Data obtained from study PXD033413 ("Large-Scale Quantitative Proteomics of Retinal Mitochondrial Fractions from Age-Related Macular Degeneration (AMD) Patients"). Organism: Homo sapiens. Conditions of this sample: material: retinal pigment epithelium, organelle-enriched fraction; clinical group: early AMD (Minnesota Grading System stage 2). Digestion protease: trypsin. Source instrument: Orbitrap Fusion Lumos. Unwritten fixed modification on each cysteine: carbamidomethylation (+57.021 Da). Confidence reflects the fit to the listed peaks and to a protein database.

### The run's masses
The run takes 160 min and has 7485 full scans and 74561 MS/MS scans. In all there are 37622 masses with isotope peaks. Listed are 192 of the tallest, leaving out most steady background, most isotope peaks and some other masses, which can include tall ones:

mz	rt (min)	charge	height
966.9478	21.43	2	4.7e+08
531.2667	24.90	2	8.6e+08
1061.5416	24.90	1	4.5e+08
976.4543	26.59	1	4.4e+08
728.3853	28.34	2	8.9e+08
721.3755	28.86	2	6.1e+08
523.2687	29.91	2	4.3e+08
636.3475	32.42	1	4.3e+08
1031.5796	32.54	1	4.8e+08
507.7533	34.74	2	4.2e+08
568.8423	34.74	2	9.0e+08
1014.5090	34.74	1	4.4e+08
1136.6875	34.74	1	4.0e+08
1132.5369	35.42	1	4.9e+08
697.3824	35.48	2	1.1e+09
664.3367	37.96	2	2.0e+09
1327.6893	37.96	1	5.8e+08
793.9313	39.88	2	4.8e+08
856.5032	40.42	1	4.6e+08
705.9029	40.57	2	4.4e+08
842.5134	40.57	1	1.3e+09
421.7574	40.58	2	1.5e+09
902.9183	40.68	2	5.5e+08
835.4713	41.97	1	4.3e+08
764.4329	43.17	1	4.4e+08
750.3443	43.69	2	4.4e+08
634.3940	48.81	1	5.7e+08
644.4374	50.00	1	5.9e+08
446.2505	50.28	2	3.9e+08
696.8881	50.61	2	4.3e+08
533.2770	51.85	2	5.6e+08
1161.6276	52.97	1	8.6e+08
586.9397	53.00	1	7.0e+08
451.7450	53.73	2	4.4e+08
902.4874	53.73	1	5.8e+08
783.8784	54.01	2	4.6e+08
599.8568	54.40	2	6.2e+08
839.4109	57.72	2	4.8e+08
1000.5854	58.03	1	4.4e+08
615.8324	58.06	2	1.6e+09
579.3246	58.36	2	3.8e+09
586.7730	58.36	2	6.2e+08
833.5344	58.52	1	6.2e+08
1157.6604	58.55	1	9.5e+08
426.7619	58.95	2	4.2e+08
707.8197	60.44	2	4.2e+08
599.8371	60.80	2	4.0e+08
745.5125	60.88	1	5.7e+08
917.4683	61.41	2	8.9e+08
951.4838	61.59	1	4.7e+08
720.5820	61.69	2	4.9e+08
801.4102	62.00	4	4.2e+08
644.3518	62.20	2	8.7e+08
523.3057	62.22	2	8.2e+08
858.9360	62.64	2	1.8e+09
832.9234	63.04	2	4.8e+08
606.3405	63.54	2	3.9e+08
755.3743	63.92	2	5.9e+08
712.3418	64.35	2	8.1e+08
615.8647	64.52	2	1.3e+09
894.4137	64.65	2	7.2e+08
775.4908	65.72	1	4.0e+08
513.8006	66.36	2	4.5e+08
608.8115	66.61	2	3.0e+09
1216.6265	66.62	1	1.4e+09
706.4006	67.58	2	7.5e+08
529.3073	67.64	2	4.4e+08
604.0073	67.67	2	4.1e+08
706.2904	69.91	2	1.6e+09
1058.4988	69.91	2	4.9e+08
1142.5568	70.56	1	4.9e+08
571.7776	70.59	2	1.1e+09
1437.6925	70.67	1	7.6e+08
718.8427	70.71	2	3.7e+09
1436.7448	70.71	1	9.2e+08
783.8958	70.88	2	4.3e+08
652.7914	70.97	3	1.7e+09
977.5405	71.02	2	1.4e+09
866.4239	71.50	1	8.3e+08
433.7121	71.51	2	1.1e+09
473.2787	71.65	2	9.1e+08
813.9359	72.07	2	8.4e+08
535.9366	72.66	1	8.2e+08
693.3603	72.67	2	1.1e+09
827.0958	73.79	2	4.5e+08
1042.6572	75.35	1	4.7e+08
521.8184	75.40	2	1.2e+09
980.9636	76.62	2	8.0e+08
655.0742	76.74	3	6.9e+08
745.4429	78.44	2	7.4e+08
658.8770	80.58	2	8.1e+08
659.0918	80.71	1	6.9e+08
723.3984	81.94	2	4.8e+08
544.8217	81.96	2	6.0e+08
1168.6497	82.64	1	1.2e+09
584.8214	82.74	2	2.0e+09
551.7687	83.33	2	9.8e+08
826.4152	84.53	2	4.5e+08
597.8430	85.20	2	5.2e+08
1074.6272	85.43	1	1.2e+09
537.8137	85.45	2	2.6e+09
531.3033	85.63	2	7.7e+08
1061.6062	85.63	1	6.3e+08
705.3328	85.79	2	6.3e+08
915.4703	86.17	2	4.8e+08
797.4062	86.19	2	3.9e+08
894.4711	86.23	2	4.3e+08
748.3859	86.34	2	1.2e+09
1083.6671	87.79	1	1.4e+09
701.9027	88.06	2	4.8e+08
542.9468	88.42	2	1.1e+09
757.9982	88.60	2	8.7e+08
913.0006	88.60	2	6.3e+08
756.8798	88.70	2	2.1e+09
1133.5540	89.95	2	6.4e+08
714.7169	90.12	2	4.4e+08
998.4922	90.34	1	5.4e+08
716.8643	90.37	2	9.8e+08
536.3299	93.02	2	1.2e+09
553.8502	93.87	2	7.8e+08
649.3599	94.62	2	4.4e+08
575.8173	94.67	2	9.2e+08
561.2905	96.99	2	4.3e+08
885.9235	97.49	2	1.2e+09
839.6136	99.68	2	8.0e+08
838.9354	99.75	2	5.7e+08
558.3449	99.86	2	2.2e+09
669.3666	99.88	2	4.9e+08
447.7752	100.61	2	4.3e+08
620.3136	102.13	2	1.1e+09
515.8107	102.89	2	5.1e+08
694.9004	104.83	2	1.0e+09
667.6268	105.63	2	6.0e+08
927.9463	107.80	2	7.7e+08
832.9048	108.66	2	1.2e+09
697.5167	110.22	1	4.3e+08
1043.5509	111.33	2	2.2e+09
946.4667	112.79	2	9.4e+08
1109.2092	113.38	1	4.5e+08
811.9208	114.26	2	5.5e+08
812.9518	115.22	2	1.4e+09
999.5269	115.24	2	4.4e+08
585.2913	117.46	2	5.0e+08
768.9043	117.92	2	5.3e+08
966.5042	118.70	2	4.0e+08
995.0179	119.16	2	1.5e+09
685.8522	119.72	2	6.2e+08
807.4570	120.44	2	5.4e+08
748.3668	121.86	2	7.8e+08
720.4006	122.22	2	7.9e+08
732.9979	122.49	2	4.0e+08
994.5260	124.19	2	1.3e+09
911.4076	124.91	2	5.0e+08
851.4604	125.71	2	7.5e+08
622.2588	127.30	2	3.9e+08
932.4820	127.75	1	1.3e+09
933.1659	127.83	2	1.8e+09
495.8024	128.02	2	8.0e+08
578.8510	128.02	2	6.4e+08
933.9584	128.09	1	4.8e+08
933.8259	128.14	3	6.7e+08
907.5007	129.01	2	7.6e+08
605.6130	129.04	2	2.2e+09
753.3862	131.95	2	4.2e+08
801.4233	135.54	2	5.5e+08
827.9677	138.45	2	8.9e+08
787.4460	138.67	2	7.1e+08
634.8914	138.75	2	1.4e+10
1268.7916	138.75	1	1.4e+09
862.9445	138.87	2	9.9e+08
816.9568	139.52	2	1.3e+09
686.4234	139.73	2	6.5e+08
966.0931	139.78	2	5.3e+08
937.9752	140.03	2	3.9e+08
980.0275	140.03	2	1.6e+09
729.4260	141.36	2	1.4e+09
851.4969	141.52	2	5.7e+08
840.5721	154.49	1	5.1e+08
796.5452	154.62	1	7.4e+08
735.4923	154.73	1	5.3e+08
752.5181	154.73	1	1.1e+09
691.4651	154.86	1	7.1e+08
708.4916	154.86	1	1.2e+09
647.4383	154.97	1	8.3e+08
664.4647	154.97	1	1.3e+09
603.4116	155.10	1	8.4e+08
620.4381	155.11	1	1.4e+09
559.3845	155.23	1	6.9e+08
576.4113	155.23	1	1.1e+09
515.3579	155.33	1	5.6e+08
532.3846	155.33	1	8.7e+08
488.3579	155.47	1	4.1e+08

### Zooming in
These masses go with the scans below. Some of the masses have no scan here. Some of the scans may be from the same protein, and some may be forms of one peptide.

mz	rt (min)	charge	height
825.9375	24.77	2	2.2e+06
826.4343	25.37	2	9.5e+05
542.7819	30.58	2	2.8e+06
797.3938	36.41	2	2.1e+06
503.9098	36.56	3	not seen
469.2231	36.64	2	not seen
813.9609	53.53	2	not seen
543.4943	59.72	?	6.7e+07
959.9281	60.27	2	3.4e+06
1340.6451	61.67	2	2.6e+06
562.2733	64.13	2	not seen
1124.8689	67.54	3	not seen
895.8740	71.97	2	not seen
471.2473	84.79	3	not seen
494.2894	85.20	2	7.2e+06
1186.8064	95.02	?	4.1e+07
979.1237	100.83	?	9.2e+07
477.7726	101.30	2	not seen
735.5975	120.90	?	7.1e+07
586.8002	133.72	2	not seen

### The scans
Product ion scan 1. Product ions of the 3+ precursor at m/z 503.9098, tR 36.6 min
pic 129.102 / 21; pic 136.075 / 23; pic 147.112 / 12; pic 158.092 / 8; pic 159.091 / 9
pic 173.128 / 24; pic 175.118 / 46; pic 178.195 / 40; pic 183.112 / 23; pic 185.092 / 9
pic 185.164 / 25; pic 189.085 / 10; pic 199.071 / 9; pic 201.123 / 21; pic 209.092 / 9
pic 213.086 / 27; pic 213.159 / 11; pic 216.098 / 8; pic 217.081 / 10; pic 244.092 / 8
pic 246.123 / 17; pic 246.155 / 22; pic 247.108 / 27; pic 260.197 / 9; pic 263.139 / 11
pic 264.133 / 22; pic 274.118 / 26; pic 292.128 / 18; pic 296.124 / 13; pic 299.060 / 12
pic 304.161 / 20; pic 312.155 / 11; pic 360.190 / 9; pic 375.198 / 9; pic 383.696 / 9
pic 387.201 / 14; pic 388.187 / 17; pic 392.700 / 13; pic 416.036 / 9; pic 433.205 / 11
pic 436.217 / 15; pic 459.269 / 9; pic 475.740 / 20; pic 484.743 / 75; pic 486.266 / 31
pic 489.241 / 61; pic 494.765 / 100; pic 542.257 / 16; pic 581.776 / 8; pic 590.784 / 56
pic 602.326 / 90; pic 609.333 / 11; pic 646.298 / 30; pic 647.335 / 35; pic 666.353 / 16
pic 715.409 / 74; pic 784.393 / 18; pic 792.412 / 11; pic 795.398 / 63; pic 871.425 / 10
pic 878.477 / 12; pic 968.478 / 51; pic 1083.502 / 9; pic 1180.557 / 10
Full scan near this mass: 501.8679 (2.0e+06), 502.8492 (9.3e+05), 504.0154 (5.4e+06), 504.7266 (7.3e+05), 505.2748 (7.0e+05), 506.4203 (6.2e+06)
Ions assigned: 158.092 y1-NH3, 173.128 a2, 175.118 y1, 183.112 b2-H2O, 201.123 b2, 304.161 y2, 312.155 b3-H2O, 383.696 y6-H2O++, 392.700 y6++, 433.205 y3, 436.217 y7++, 475.740 y8-H2O++, 484.743 y8++, 542.257 y9++, 581.776 y10-H2O++, 590.784 y10++, 646.298 y11-H2O++, 647.335 y5, 784.393 y6, 871.425 y7, 968.478 y8, 1083.502 y9, 1180.557 y10
Best match: LSEPDPSHTLEER (prob. 99%)
Protein: SPARC-related modular calcium-binding protein 2 (SMOC2, Q9H3U7)

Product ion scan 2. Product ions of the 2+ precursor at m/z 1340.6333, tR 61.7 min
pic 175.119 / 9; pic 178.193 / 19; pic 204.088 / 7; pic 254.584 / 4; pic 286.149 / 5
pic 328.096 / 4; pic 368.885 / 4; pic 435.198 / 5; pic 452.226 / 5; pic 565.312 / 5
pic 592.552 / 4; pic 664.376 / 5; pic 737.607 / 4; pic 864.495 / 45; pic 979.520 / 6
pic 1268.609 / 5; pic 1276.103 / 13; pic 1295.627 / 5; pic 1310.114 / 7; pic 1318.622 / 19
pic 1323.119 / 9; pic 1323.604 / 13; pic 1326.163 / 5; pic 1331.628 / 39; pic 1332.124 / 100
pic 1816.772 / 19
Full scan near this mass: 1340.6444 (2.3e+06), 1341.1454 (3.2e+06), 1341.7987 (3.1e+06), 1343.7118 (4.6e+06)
Ions assigned: 175.119 y1, 286.149 b2, 435.198 y3-NH3, 452.226 y3, 565.312 y4, 664.376 y5, 864.495 y7, 979.520 y8, 1276.103 y22++, 1331.628 precursor-H2O++, 1332.124 precursor-NH3++, 1816.772 b16
Best match: ERPTPSLNNNCTTSEDSLVLYNR (prob. 90%)
Protein: Bifunctional glutamate/proline--tRNA ligase (EPRS1, P07814)

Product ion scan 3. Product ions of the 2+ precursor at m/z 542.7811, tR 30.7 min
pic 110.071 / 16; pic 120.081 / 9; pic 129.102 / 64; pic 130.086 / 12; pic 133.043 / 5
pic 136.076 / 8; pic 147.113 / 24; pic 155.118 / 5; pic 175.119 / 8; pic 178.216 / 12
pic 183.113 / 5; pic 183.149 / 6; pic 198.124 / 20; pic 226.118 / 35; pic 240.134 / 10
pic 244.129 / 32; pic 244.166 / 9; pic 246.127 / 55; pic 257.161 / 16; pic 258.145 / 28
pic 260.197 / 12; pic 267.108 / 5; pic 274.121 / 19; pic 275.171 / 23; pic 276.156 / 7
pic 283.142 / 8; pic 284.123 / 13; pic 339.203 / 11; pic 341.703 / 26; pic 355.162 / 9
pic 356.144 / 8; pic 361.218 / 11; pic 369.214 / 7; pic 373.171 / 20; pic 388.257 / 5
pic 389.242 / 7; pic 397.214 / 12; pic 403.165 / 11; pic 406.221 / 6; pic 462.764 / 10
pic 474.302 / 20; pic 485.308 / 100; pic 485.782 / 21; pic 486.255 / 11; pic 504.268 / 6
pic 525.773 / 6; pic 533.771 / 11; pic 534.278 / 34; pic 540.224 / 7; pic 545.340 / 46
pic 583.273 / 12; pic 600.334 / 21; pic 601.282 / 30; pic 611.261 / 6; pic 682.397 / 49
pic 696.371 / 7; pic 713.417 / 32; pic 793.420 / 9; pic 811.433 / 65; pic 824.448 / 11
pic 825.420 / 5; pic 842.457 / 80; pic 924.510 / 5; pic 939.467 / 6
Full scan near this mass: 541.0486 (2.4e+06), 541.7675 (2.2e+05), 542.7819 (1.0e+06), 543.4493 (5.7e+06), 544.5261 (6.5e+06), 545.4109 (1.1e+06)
Ions assigned: 110.071 imm H, 133.043 a1, 246.127 a2, 274.121 b2, 341.703 y6++, 361.218 y3, 397.214 y7-H2O++, 403.165 b3, 406.221 y7++, 462.764 y8++, 474.302 y4, 533.771 precursor-H2O++, 534.278 precursor-NH3++, 540.224 b4, 545.340 y5, 611.261 b5, 682.397 y6, 793.420 y7-H2O, 811.433 y7, 924.510 y8
Best match: CLEHALTAR(+14.02) (prob. 50%)
Protein: Retinol dehydrogenase 5 (RDH5, Q92781), if the peptide is right

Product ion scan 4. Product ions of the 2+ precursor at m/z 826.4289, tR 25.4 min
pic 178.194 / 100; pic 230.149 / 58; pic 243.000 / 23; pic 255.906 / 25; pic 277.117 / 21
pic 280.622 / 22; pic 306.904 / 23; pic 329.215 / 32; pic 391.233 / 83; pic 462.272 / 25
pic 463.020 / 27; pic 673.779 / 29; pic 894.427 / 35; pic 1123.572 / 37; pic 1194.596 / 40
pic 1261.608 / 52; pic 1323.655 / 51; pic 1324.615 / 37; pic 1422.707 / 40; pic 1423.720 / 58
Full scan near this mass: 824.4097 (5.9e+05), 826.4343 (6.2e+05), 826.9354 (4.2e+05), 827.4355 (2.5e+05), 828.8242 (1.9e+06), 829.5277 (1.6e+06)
Ions assigned: 230.149 b2, 329.215 b3, 391.233 y3, 462.272 y4, 894.427 y8, 1123.572 y10, 1194.596 y11, 1261.608 b12, 1323.655 y12, 1422.707 y13, 1423.720 y13 isotope
Best match: TKVEATKN(+0.98)ETSAPFK (prob. 90%)
Protein: Bifunctional glutamate/proline--tRNA ligase (EPRS1, P07814)

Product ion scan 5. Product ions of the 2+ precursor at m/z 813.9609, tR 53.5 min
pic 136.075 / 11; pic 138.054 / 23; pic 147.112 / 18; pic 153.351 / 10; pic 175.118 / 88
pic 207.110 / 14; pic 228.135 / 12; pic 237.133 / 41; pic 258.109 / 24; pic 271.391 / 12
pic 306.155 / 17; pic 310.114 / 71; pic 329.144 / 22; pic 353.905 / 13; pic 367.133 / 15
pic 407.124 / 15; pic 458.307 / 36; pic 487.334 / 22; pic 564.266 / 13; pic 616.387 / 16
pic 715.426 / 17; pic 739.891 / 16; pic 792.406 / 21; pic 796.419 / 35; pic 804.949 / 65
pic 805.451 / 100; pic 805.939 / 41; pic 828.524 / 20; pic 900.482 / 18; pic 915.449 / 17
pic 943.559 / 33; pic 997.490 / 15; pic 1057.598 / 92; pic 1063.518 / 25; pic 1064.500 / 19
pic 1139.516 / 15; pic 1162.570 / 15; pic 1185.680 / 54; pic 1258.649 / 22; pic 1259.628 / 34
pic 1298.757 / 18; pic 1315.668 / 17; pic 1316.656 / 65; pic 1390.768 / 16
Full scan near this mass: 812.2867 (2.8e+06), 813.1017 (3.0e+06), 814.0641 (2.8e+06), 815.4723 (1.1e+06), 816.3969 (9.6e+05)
Ions assigned: 175.118 y1, 258.109 b2, 329.144 b3, 487.334 y4, 616.387 y5, 804.949 precursor-H2O++, 805.451 precursor-NH3++, 828.524 y7, 943.559 y8, 1057.598 y9, 1185.680 y10, 1298.757 y11
Best match: QEALKNDLVEALKR (prob. 99%)
Protein: F-actin-capping protein subunit beta (CAPZB, P47756)

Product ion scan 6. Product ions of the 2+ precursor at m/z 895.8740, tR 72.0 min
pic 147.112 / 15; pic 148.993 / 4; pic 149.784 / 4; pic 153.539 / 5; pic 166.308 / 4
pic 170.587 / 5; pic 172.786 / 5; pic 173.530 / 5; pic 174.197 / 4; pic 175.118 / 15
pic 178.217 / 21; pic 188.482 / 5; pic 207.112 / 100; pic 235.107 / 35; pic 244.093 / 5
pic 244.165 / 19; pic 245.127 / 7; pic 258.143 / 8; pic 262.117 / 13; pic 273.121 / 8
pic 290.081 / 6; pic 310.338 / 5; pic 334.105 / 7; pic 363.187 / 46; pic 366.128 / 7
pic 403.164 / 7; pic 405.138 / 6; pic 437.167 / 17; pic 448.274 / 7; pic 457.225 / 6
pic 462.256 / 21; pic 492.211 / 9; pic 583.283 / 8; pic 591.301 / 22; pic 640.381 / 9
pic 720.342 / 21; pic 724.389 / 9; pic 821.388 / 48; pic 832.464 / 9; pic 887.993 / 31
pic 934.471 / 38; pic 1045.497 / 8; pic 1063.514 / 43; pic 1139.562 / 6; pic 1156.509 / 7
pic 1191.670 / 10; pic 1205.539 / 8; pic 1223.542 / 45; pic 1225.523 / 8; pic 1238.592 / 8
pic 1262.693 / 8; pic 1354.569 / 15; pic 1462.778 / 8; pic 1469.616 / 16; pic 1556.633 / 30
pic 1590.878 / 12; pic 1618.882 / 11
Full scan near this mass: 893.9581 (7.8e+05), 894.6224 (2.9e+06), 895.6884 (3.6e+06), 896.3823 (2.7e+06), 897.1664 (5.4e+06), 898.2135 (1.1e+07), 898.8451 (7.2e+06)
Ions assigned: 147.112 y1, 207.112 a2, 235.107 b2, 258.143 y2-H2O, 290.081 internal CE, 334.105 internal SDM, 363.187 y3, 366.128 internal YSD, 403.164 internal CEL, 437.167 b4, 462.256 y4, 591.301 y5, 720.342 y6, 821.388 y7, 934.471 y8, 1045.497 y9-H2O, 1063.514 y9, 1205.539 y10-H2O, 1223.542 y10, 1354.569 y11, 1469.616 y12, 1556.633 y13
Best match: AYSDMCELTEEVSEK (prob. 99%)
Protein: Regulator of microtubule dynamics protein 3 (RMDN3, Q96TC7)

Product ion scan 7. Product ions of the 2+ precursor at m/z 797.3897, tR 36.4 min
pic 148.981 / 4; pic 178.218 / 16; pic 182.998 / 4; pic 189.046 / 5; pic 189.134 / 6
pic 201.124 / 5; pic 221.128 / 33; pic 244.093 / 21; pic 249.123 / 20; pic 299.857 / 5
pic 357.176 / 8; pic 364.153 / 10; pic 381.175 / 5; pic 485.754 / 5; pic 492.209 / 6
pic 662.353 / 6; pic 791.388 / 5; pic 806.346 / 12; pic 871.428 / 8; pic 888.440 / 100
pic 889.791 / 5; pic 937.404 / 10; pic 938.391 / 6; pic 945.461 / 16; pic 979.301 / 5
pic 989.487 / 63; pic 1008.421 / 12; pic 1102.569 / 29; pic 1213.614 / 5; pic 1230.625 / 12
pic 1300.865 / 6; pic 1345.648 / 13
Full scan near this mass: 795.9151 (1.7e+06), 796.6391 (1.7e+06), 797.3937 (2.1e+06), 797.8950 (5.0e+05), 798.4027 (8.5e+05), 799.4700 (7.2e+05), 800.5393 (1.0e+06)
Ions assigned: 189.134 y1, 221.128 a2, 244.093 internal DQ, 249.123 b2, 357.176 internal DQL, 364.153 b3, 492.209 b4, 662.353 y5, 791.388 y6, 888.440 y7, 989.487 y8, 1102.569 y9, 1213.614 y10-NH3, 1230.625 y10, 1345.648 y11
Best match: TFDQLTPEESKER(+14.02) (prob. 80%)
Protein: Calumenin (CALU, O43852), if the peptide is right

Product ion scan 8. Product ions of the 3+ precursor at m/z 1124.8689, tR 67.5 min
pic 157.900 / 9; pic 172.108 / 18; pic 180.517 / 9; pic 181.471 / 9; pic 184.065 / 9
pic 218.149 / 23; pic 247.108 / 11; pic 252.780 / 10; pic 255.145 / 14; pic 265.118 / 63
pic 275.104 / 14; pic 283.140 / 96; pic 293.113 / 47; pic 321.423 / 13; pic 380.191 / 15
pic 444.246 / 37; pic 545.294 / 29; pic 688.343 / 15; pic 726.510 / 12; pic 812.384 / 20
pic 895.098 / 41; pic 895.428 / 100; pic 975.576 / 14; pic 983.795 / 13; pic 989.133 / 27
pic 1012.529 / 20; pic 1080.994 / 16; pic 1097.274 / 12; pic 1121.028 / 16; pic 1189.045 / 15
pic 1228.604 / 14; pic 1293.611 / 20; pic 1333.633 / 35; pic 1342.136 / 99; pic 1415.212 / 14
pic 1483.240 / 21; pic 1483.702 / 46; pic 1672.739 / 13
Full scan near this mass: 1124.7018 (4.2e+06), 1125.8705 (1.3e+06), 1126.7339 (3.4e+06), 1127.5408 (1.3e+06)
Ions assigned: 218.149 y2, 265.118 a2, 275.104 b2-H2O, 283.140 internal PGQ, 293.113 b2, 380.191 internal PGQP, 444.246 y4, 545.294 y5, 989.133 y29+++, 1012.529 y10, 1080.994 y21++, 1228.604 y12, 1293.611 y25++, 1333.633 y26-NH3++, 1342.136 y26++
Best match: EYIPGQPPLSQSSDSSPTRN(+0.98)SEPAGLETPEAK selected as M+2 (prob. 90%)
Protein: Bifunctional glutamate/proline--tRNA ligase (EPRS1, P07814)

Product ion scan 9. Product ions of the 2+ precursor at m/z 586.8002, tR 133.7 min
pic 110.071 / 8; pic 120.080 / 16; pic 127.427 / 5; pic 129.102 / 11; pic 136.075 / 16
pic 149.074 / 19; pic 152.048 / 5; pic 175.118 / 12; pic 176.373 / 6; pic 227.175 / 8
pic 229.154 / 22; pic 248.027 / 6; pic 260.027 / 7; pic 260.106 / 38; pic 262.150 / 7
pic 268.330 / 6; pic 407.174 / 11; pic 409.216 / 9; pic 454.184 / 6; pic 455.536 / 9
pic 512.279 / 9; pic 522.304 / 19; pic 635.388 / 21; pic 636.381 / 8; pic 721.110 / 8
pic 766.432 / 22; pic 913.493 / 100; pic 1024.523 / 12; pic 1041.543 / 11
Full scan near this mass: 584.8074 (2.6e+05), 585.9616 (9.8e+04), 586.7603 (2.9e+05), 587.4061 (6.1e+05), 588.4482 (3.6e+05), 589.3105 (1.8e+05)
Ions assigned: 120.080 imm F, 175.118 y1, 227.175 internal LL, 260.106 b2, 262.150 y2, 407.174 b3, 409.216 y3, 512.279 y8-H2O++, 522.304 y4, 635.388 y5, 766.432 y6, 913.493 y7, 1024.523 y8-NH3, 1041.543 y8
Best match: MQFMLLFSR (prob. 99%)
Protein: AP-1 complex subunit sigma-2 (AP1S2, P56377)

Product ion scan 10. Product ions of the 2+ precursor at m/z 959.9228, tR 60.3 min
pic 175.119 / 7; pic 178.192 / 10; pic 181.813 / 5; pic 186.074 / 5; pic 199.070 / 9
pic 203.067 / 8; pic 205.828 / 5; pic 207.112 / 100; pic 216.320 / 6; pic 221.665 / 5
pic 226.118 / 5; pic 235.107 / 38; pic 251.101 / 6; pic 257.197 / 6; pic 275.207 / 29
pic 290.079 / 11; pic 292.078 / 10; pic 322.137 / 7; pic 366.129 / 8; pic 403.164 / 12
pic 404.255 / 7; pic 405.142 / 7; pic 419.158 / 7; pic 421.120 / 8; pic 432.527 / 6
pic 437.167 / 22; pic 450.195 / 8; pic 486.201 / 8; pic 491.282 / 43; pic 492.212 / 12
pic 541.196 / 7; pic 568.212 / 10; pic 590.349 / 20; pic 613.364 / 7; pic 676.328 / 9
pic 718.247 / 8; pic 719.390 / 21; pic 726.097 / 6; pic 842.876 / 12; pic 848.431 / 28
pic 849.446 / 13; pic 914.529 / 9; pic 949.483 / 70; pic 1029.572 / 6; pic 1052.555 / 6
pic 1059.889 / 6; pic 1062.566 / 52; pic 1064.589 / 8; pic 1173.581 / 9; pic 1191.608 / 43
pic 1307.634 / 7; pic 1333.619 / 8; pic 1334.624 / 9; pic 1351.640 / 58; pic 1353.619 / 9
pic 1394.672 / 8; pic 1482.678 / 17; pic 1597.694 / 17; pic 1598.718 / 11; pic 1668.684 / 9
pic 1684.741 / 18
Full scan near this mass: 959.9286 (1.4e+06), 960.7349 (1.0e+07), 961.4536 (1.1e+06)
Against scan 6, the neutral mass is about 128.10 Da heavier. Shared peaks include that scan's b2 and b4. Shifted by that mass: that scan's y1 to 275.207 (y2 here), y3 to 491.282 (y4 here), y4 to 590.349 (y5 here), y5 to 719.390 (y6 here), y6 to 848.431 (y7 here).
Ions assigned: 203.067 internal SD, 207.112 a2, 235.107 b2, 251.101 internal YS, 257.197 y2-H2O, 275.207 y2, 290.079 internal CE, 292.078 internal MC, 322.137 b3, 366.129 internal YSD, 403.164 internal CEL, 404.255 y3, 419.158 b4-H2O, 421.120 internal MCE, 437.167 b4, 491.282 y4, 568.212 b5, 590.349 y5, 676.328 y11++, 719.390 y6, 842.876 y14++, 848.431 y7, 949.483 y8, 1062.566 y9, 1191.608 y10, 1333.619 y11-H2O, 1334.624 y11-NH3, 1351.640 y11, 1482.678 y12, 1597.694 y13, 1684.741 y14
Best match: AYSDMCELTEEVSEKK (prob. 99%)
Protein: Regulator of microtubule dynamics protein 3 (RMDN3, Q96TC7)

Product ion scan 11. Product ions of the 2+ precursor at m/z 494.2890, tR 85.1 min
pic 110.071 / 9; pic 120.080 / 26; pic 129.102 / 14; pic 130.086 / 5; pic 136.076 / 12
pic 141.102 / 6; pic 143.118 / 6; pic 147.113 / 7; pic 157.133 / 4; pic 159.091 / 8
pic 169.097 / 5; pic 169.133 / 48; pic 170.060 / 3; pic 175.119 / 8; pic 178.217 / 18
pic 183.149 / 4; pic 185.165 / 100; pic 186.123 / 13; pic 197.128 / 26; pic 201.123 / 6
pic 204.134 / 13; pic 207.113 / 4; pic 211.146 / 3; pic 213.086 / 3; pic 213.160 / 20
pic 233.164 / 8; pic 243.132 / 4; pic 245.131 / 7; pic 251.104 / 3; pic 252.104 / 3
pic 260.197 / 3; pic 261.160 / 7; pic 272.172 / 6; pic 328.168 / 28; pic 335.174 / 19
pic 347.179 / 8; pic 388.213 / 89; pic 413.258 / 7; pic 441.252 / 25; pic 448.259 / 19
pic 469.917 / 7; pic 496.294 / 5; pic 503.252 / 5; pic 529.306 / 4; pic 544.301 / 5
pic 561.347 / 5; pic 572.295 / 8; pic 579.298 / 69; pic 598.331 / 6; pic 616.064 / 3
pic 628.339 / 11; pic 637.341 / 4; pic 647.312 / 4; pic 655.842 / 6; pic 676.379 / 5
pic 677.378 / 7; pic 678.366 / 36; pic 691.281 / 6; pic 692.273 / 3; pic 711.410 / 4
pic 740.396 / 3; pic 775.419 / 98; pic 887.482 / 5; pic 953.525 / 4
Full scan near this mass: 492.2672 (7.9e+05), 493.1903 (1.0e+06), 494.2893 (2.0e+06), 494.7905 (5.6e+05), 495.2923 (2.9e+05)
Ions assigned: 129.102 y1-H2O, 130.086 y1-NH3, 147.113 y1, 169.133 internal PV-CO, 183.149 internal IP-CO, 185.165 a2, 186.123 y2-H2O, 197.128 internal PV, 204.134 y2, 211.146 internal IP, 213.160 b2, 245.131 internal ML, 328.168 internal PVM, 335.174 y3, 388.213 y7++, 441.252 internal IPVM, 448.259 y4, 572.295 internal PVMLM, 579.298 y5, 678.366 y6, 775.419 y7
Best match: VIPVMLMGK (prob. 99%)
Protein: Adenosine 3'-phospho 5'-phosphosulfate transporter 1 (SLC35B2, Q8TB61)

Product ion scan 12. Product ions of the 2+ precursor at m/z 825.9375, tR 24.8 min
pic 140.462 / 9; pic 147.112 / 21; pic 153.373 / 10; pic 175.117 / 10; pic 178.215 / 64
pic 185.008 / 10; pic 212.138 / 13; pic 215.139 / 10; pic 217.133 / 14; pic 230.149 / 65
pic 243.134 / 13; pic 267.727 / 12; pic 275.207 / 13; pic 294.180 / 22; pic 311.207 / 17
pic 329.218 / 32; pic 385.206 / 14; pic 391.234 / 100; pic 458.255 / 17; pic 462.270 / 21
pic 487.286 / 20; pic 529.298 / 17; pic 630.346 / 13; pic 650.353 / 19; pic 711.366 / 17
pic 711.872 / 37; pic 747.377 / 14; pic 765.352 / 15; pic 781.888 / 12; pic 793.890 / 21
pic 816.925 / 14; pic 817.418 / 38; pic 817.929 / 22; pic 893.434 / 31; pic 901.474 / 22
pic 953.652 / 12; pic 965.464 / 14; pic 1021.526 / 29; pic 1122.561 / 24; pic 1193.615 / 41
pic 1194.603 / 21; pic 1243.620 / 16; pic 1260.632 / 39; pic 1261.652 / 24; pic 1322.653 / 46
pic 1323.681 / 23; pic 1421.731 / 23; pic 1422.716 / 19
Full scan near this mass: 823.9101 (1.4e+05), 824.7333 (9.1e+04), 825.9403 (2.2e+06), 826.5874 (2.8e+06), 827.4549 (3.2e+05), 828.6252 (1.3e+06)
Relative to scan 4, this peptide measures about 0.98 Da lighter. Shared peaks include scan 4's b2, b3, y3 and y4. Shifted by that mass: that scan's b12 to 1260.632, y8 to 893.434, y11 to 1193.615, y12 to 1322.653, y13 to 1421.731.
Ions assigned: 147.112 y1, 212.138 b2-H2O, 230.149 b2, 294.180 y2, 311.207 b3-H2O, 329.218 b3, 391.234 y3, 458.255 b4, 462.270 y4, 529.298 b5, 630.346 b6, 650.353 y6, 711.366 y13++, 816.925 precursor-H2O++, 817.418 precursor-NH3++, 893.434 y8, 1021.526 y9, 1122.561 y10, 1193.615 y11, 1243.620 b12-NH3, 1260.632 b12, 1322.653 y12, 1421.731 y13
Best match: TKVEATKNETSAPFK (prob. 99%)
Protein: Bifunctional glutamate/proline--tRNA ligase (EPRS1, P07814)

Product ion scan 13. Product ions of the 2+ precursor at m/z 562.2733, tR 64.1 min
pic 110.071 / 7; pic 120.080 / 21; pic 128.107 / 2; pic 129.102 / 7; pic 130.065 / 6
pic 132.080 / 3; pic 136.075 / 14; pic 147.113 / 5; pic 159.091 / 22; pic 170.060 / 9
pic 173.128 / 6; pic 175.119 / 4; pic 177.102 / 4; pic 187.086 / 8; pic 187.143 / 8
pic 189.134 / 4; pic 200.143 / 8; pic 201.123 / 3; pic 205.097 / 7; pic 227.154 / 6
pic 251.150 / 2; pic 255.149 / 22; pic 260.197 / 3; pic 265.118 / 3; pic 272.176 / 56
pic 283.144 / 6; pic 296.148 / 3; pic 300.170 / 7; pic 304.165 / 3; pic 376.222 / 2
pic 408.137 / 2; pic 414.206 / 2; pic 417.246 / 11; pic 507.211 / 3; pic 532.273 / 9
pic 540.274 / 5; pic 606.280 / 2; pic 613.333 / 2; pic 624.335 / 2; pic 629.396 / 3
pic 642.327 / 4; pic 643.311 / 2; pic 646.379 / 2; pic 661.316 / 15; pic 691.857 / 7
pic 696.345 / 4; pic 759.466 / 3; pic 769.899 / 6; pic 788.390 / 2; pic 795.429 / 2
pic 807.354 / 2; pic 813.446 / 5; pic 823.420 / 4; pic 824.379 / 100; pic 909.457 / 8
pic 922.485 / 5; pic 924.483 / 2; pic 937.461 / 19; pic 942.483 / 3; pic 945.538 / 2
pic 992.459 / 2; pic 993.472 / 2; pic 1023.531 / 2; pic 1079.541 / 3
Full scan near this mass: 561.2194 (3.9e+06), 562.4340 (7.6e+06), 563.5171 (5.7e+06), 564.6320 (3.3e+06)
Ions assigned: 136.075 imm Y, 159.091 imm W, 189.134 y1, 272.176 a2, 300.170 b2, 408.137 internal YED, 417.246 y3, 507.211 internal YEDV, 532.273 y4, 643.311 y5-H2O, 661.316 y5, 807.354 y6-NH3, 824.379 y6, 937.461 y7
Best match: WIYEDVER(+14.02) (prob. 50%) or WIYEDVE(+14.02)R (prob. 35%)
Protein: Calumenin (CALU, O43852)

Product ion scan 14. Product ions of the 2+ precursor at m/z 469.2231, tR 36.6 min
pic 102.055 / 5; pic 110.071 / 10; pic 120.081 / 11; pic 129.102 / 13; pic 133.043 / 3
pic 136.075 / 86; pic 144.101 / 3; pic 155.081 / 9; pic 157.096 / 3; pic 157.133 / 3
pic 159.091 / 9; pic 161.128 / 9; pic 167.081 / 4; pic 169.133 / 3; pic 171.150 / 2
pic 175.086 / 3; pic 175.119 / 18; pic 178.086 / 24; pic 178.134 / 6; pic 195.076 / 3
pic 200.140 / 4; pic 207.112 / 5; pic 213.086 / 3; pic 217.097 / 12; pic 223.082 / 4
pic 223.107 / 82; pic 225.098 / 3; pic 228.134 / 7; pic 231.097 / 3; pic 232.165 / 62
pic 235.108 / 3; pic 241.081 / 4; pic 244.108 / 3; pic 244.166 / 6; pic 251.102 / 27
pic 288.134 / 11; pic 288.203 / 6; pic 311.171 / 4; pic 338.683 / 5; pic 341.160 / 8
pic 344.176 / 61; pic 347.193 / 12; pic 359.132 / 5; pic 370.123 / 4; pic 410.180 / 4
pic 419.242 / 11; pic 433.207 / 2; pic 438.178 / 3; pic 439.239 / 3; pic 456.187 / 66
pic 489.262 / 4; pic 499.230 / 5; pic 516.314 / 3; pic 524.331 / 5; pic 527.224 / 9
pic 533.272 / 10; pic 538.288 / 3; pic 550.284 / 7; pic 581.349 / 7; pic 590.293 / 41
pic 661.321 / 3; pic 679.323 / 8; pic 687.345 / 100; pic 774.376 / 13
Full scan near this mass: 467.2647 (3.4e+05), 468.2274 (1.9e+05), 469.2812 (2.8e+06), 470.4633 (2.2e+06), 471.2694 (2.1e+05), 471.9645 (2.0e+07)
Ions assigned: no ion series assigned
Best match: unassigned

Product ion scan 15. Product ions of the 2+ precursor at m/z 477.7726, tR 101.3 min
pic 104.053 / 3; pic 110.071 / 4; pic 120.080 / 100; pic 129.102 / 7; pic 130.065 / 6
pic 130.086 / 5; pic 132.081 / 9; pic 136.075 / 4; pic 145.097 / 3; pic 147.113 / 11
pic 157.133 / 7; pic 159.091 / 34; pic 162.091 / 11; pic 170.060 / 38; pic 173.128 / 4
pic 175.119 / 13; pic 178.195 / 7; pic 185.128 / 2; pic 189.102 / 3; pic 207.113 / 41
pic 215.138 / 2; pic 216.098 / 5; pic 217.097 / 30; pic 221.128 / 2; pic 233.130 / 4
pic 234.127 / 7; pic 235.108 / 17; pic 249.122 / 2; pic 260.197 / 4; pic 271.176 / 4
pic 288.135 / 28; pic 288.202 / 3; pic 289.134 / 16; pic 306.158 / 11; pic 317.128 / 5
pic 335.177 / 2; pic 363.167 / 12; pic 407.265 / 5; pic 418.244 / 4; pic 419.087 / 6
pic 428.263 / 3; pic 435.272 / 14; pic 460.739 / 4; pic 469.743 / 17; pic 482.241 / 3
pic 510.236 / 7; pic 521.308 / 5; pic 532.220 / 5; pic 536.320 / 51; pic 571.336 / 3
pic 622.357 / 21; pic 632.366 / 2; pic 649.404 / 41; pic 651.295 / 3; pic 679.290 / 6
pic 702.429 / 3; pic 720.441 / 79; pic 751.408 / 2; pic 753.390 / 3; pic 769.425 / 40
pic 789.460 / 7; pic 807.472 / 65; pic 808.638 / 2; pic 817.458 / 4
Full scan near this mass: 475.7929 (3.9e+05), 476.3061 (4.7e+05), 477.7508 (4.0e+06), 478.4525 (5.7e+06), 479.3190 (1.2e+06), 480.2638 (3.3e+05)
Ions assigned: 120.080 imm F, 157.133 internal AL-CO, 175.119 y1, 185.128 internal AL, 207.113 a2, 215.138 internal LT, 217.097 b2-H2O, 221.128 internal TF-CO, 235.108 b2, 249.122 internal TF, 271.176 y2-NH3, 288.135 b3-H2O, 288.202 y2, 418.244 y3-NH3, 435.272 y3, 536.320 y4, 649.404 y5, 702.429 y6-H2O, 720.441 y6, 789.460 y7-H2O, 807.472 y7
Best match: FSALTFLR (prob. 99%)
Protein: SPARC-related modular calcium-binding protein 2 (SMOC2, Q9H3U7)
Likely co-fragmented peptide: WFTNFLK, charge 2, m/z 478.25; its peaks: 147.113 y1, 260.197 y2, 407.265 y3, 521.308 y4, 622.357 y5, 769.425 y6

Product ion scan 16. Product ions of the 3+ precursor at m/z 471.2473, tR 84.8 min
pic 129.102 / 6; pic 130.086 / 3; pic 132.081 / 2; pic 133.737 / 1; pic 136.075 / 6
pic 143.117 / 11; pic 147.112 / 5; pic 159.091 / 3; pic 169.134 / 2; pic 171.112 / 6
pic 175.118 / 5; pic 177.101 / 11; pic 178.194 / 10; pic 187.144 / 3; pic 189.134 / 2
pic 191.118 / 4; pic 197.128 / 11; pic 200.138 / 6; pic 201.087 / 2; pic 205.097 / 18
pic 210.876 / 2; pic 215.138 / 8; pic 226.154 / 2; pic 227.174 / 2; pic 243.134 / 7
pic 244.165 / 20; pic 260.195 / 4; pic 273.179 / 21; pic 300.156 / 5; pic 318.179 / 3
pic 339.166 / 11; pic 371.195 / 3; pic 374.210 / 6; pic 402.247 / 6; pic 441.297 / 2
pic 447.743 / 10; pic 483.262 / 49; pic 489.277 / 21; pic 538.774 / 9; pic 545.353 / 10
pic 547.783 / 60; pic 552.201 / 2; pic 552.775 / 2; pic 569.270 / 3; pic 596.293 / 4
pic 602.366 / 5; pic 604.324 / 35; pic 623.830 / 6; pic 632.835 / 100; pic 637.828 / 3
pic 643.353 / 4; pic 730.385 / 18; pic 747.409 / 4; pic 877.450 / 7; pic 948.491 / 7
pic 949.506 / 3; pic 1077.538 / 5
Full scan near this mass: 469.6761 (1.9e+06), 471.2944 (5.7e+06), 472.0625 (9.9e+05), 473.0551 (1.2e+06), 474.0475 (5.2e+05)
Ions assigned: 143.117 internal GL-CO, 171.112 internal GL, 175.118 y1, 177.101 a2, 201.087 internal EA, 205.097 b2, 215.138 internal LE-CO, 243.134 internal LE, 273.179 y4++, 300.156 internal GLE, 318.179 b3, 371.195 internal GLEA, 374.210 y6++, 441.297 y3-NH3, 447.743 y7++, 483.262 y8++, 538.774 y9-H2O++, 545.353 y4, 547.783 y9++, 604.324 y10++, 623.830 y11-H2O++, 632.835 y11++, 643.353 y5-NH3, 730.385 y6-NH3, 747.409 y6, 877.450 y7-NH3, 948.491 y8-NH3, 1077.538 y9-NH3
Best match: FGLEAFSDSLR(+14.02)R (prob. 80%) or FGLEAFSDSLRR(+14.02) (prob. 10%)
Protein: Retinol dehydrogenase 5 (RDH5, Q92781)

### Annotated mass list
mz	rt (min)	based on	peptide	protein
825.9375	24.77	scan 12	TKVEATKNETSAPFK	EPRS1
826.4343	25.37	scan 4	TKVEATKN(+0.98)ETSAPFK	EPRS1
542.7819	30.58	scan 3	CLEHALTAR(+14.02) (uncertain)	RDH5, if the peptide is right
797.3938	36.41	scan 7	TFDQLTPEESKER(+14.02) (uncertain)	CALU, if the peptide is right
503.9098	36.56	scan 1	LSEPDPSHTLEER	SMOC2
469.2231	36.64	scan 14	unknown	-
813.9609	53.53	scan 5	QEALKNDLVEALKR	CAPZB
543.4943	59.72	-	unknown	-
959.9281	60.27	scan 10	AYSDMCELTEEVSEKK	RMDN3
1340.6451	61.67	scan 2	ERPTPSLNNNCTTSEDSLVLYNR	EPRS1
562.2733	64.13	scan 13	WIYEDVER(+14.02) (site uncertain)	CALU
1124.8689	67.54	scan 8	EYIPGQPPLSQSSDSSPTRN(+0.98)SEPAGLETPEAK selected as M+2	EPRS1
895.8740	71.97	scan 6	AYSDMCELTEEVSEK	RMDN3
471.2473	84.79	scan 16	FGLEAFSDSLR(+14.02)R (site uncertain)	RDH5
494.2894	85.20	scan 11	VIPVMLMGK	SLC35B2
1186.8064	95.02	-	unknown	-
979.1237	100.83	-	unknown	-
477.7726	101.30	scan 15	FSALTFLR	SMOC2
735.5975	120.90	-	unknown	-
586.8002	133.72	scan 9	MQFMLLFSR	AP1S2

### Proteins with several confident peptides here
- Scans 1 and 15: 2 peptides of SPARC-related modular calcium-binding protein 2 (SMOC2, Q9H3U7). These scans cover residues 24-31 and 338-350 of its 446 residues.
- Scans 2, 4, 8 and 12: 3 peptides of Bifunctional glutamate/proline--tRNA ligase (EPRS1, P07814). These scans cover residues 719-756 and 871-902 of its 1512 residues.
- Scans 6 and 10: 2 peptides of Regulator of microtubule dynamics protein 3 (RMDN3, Q96TC7). These scans cover residues 283-298 of its 470 residues.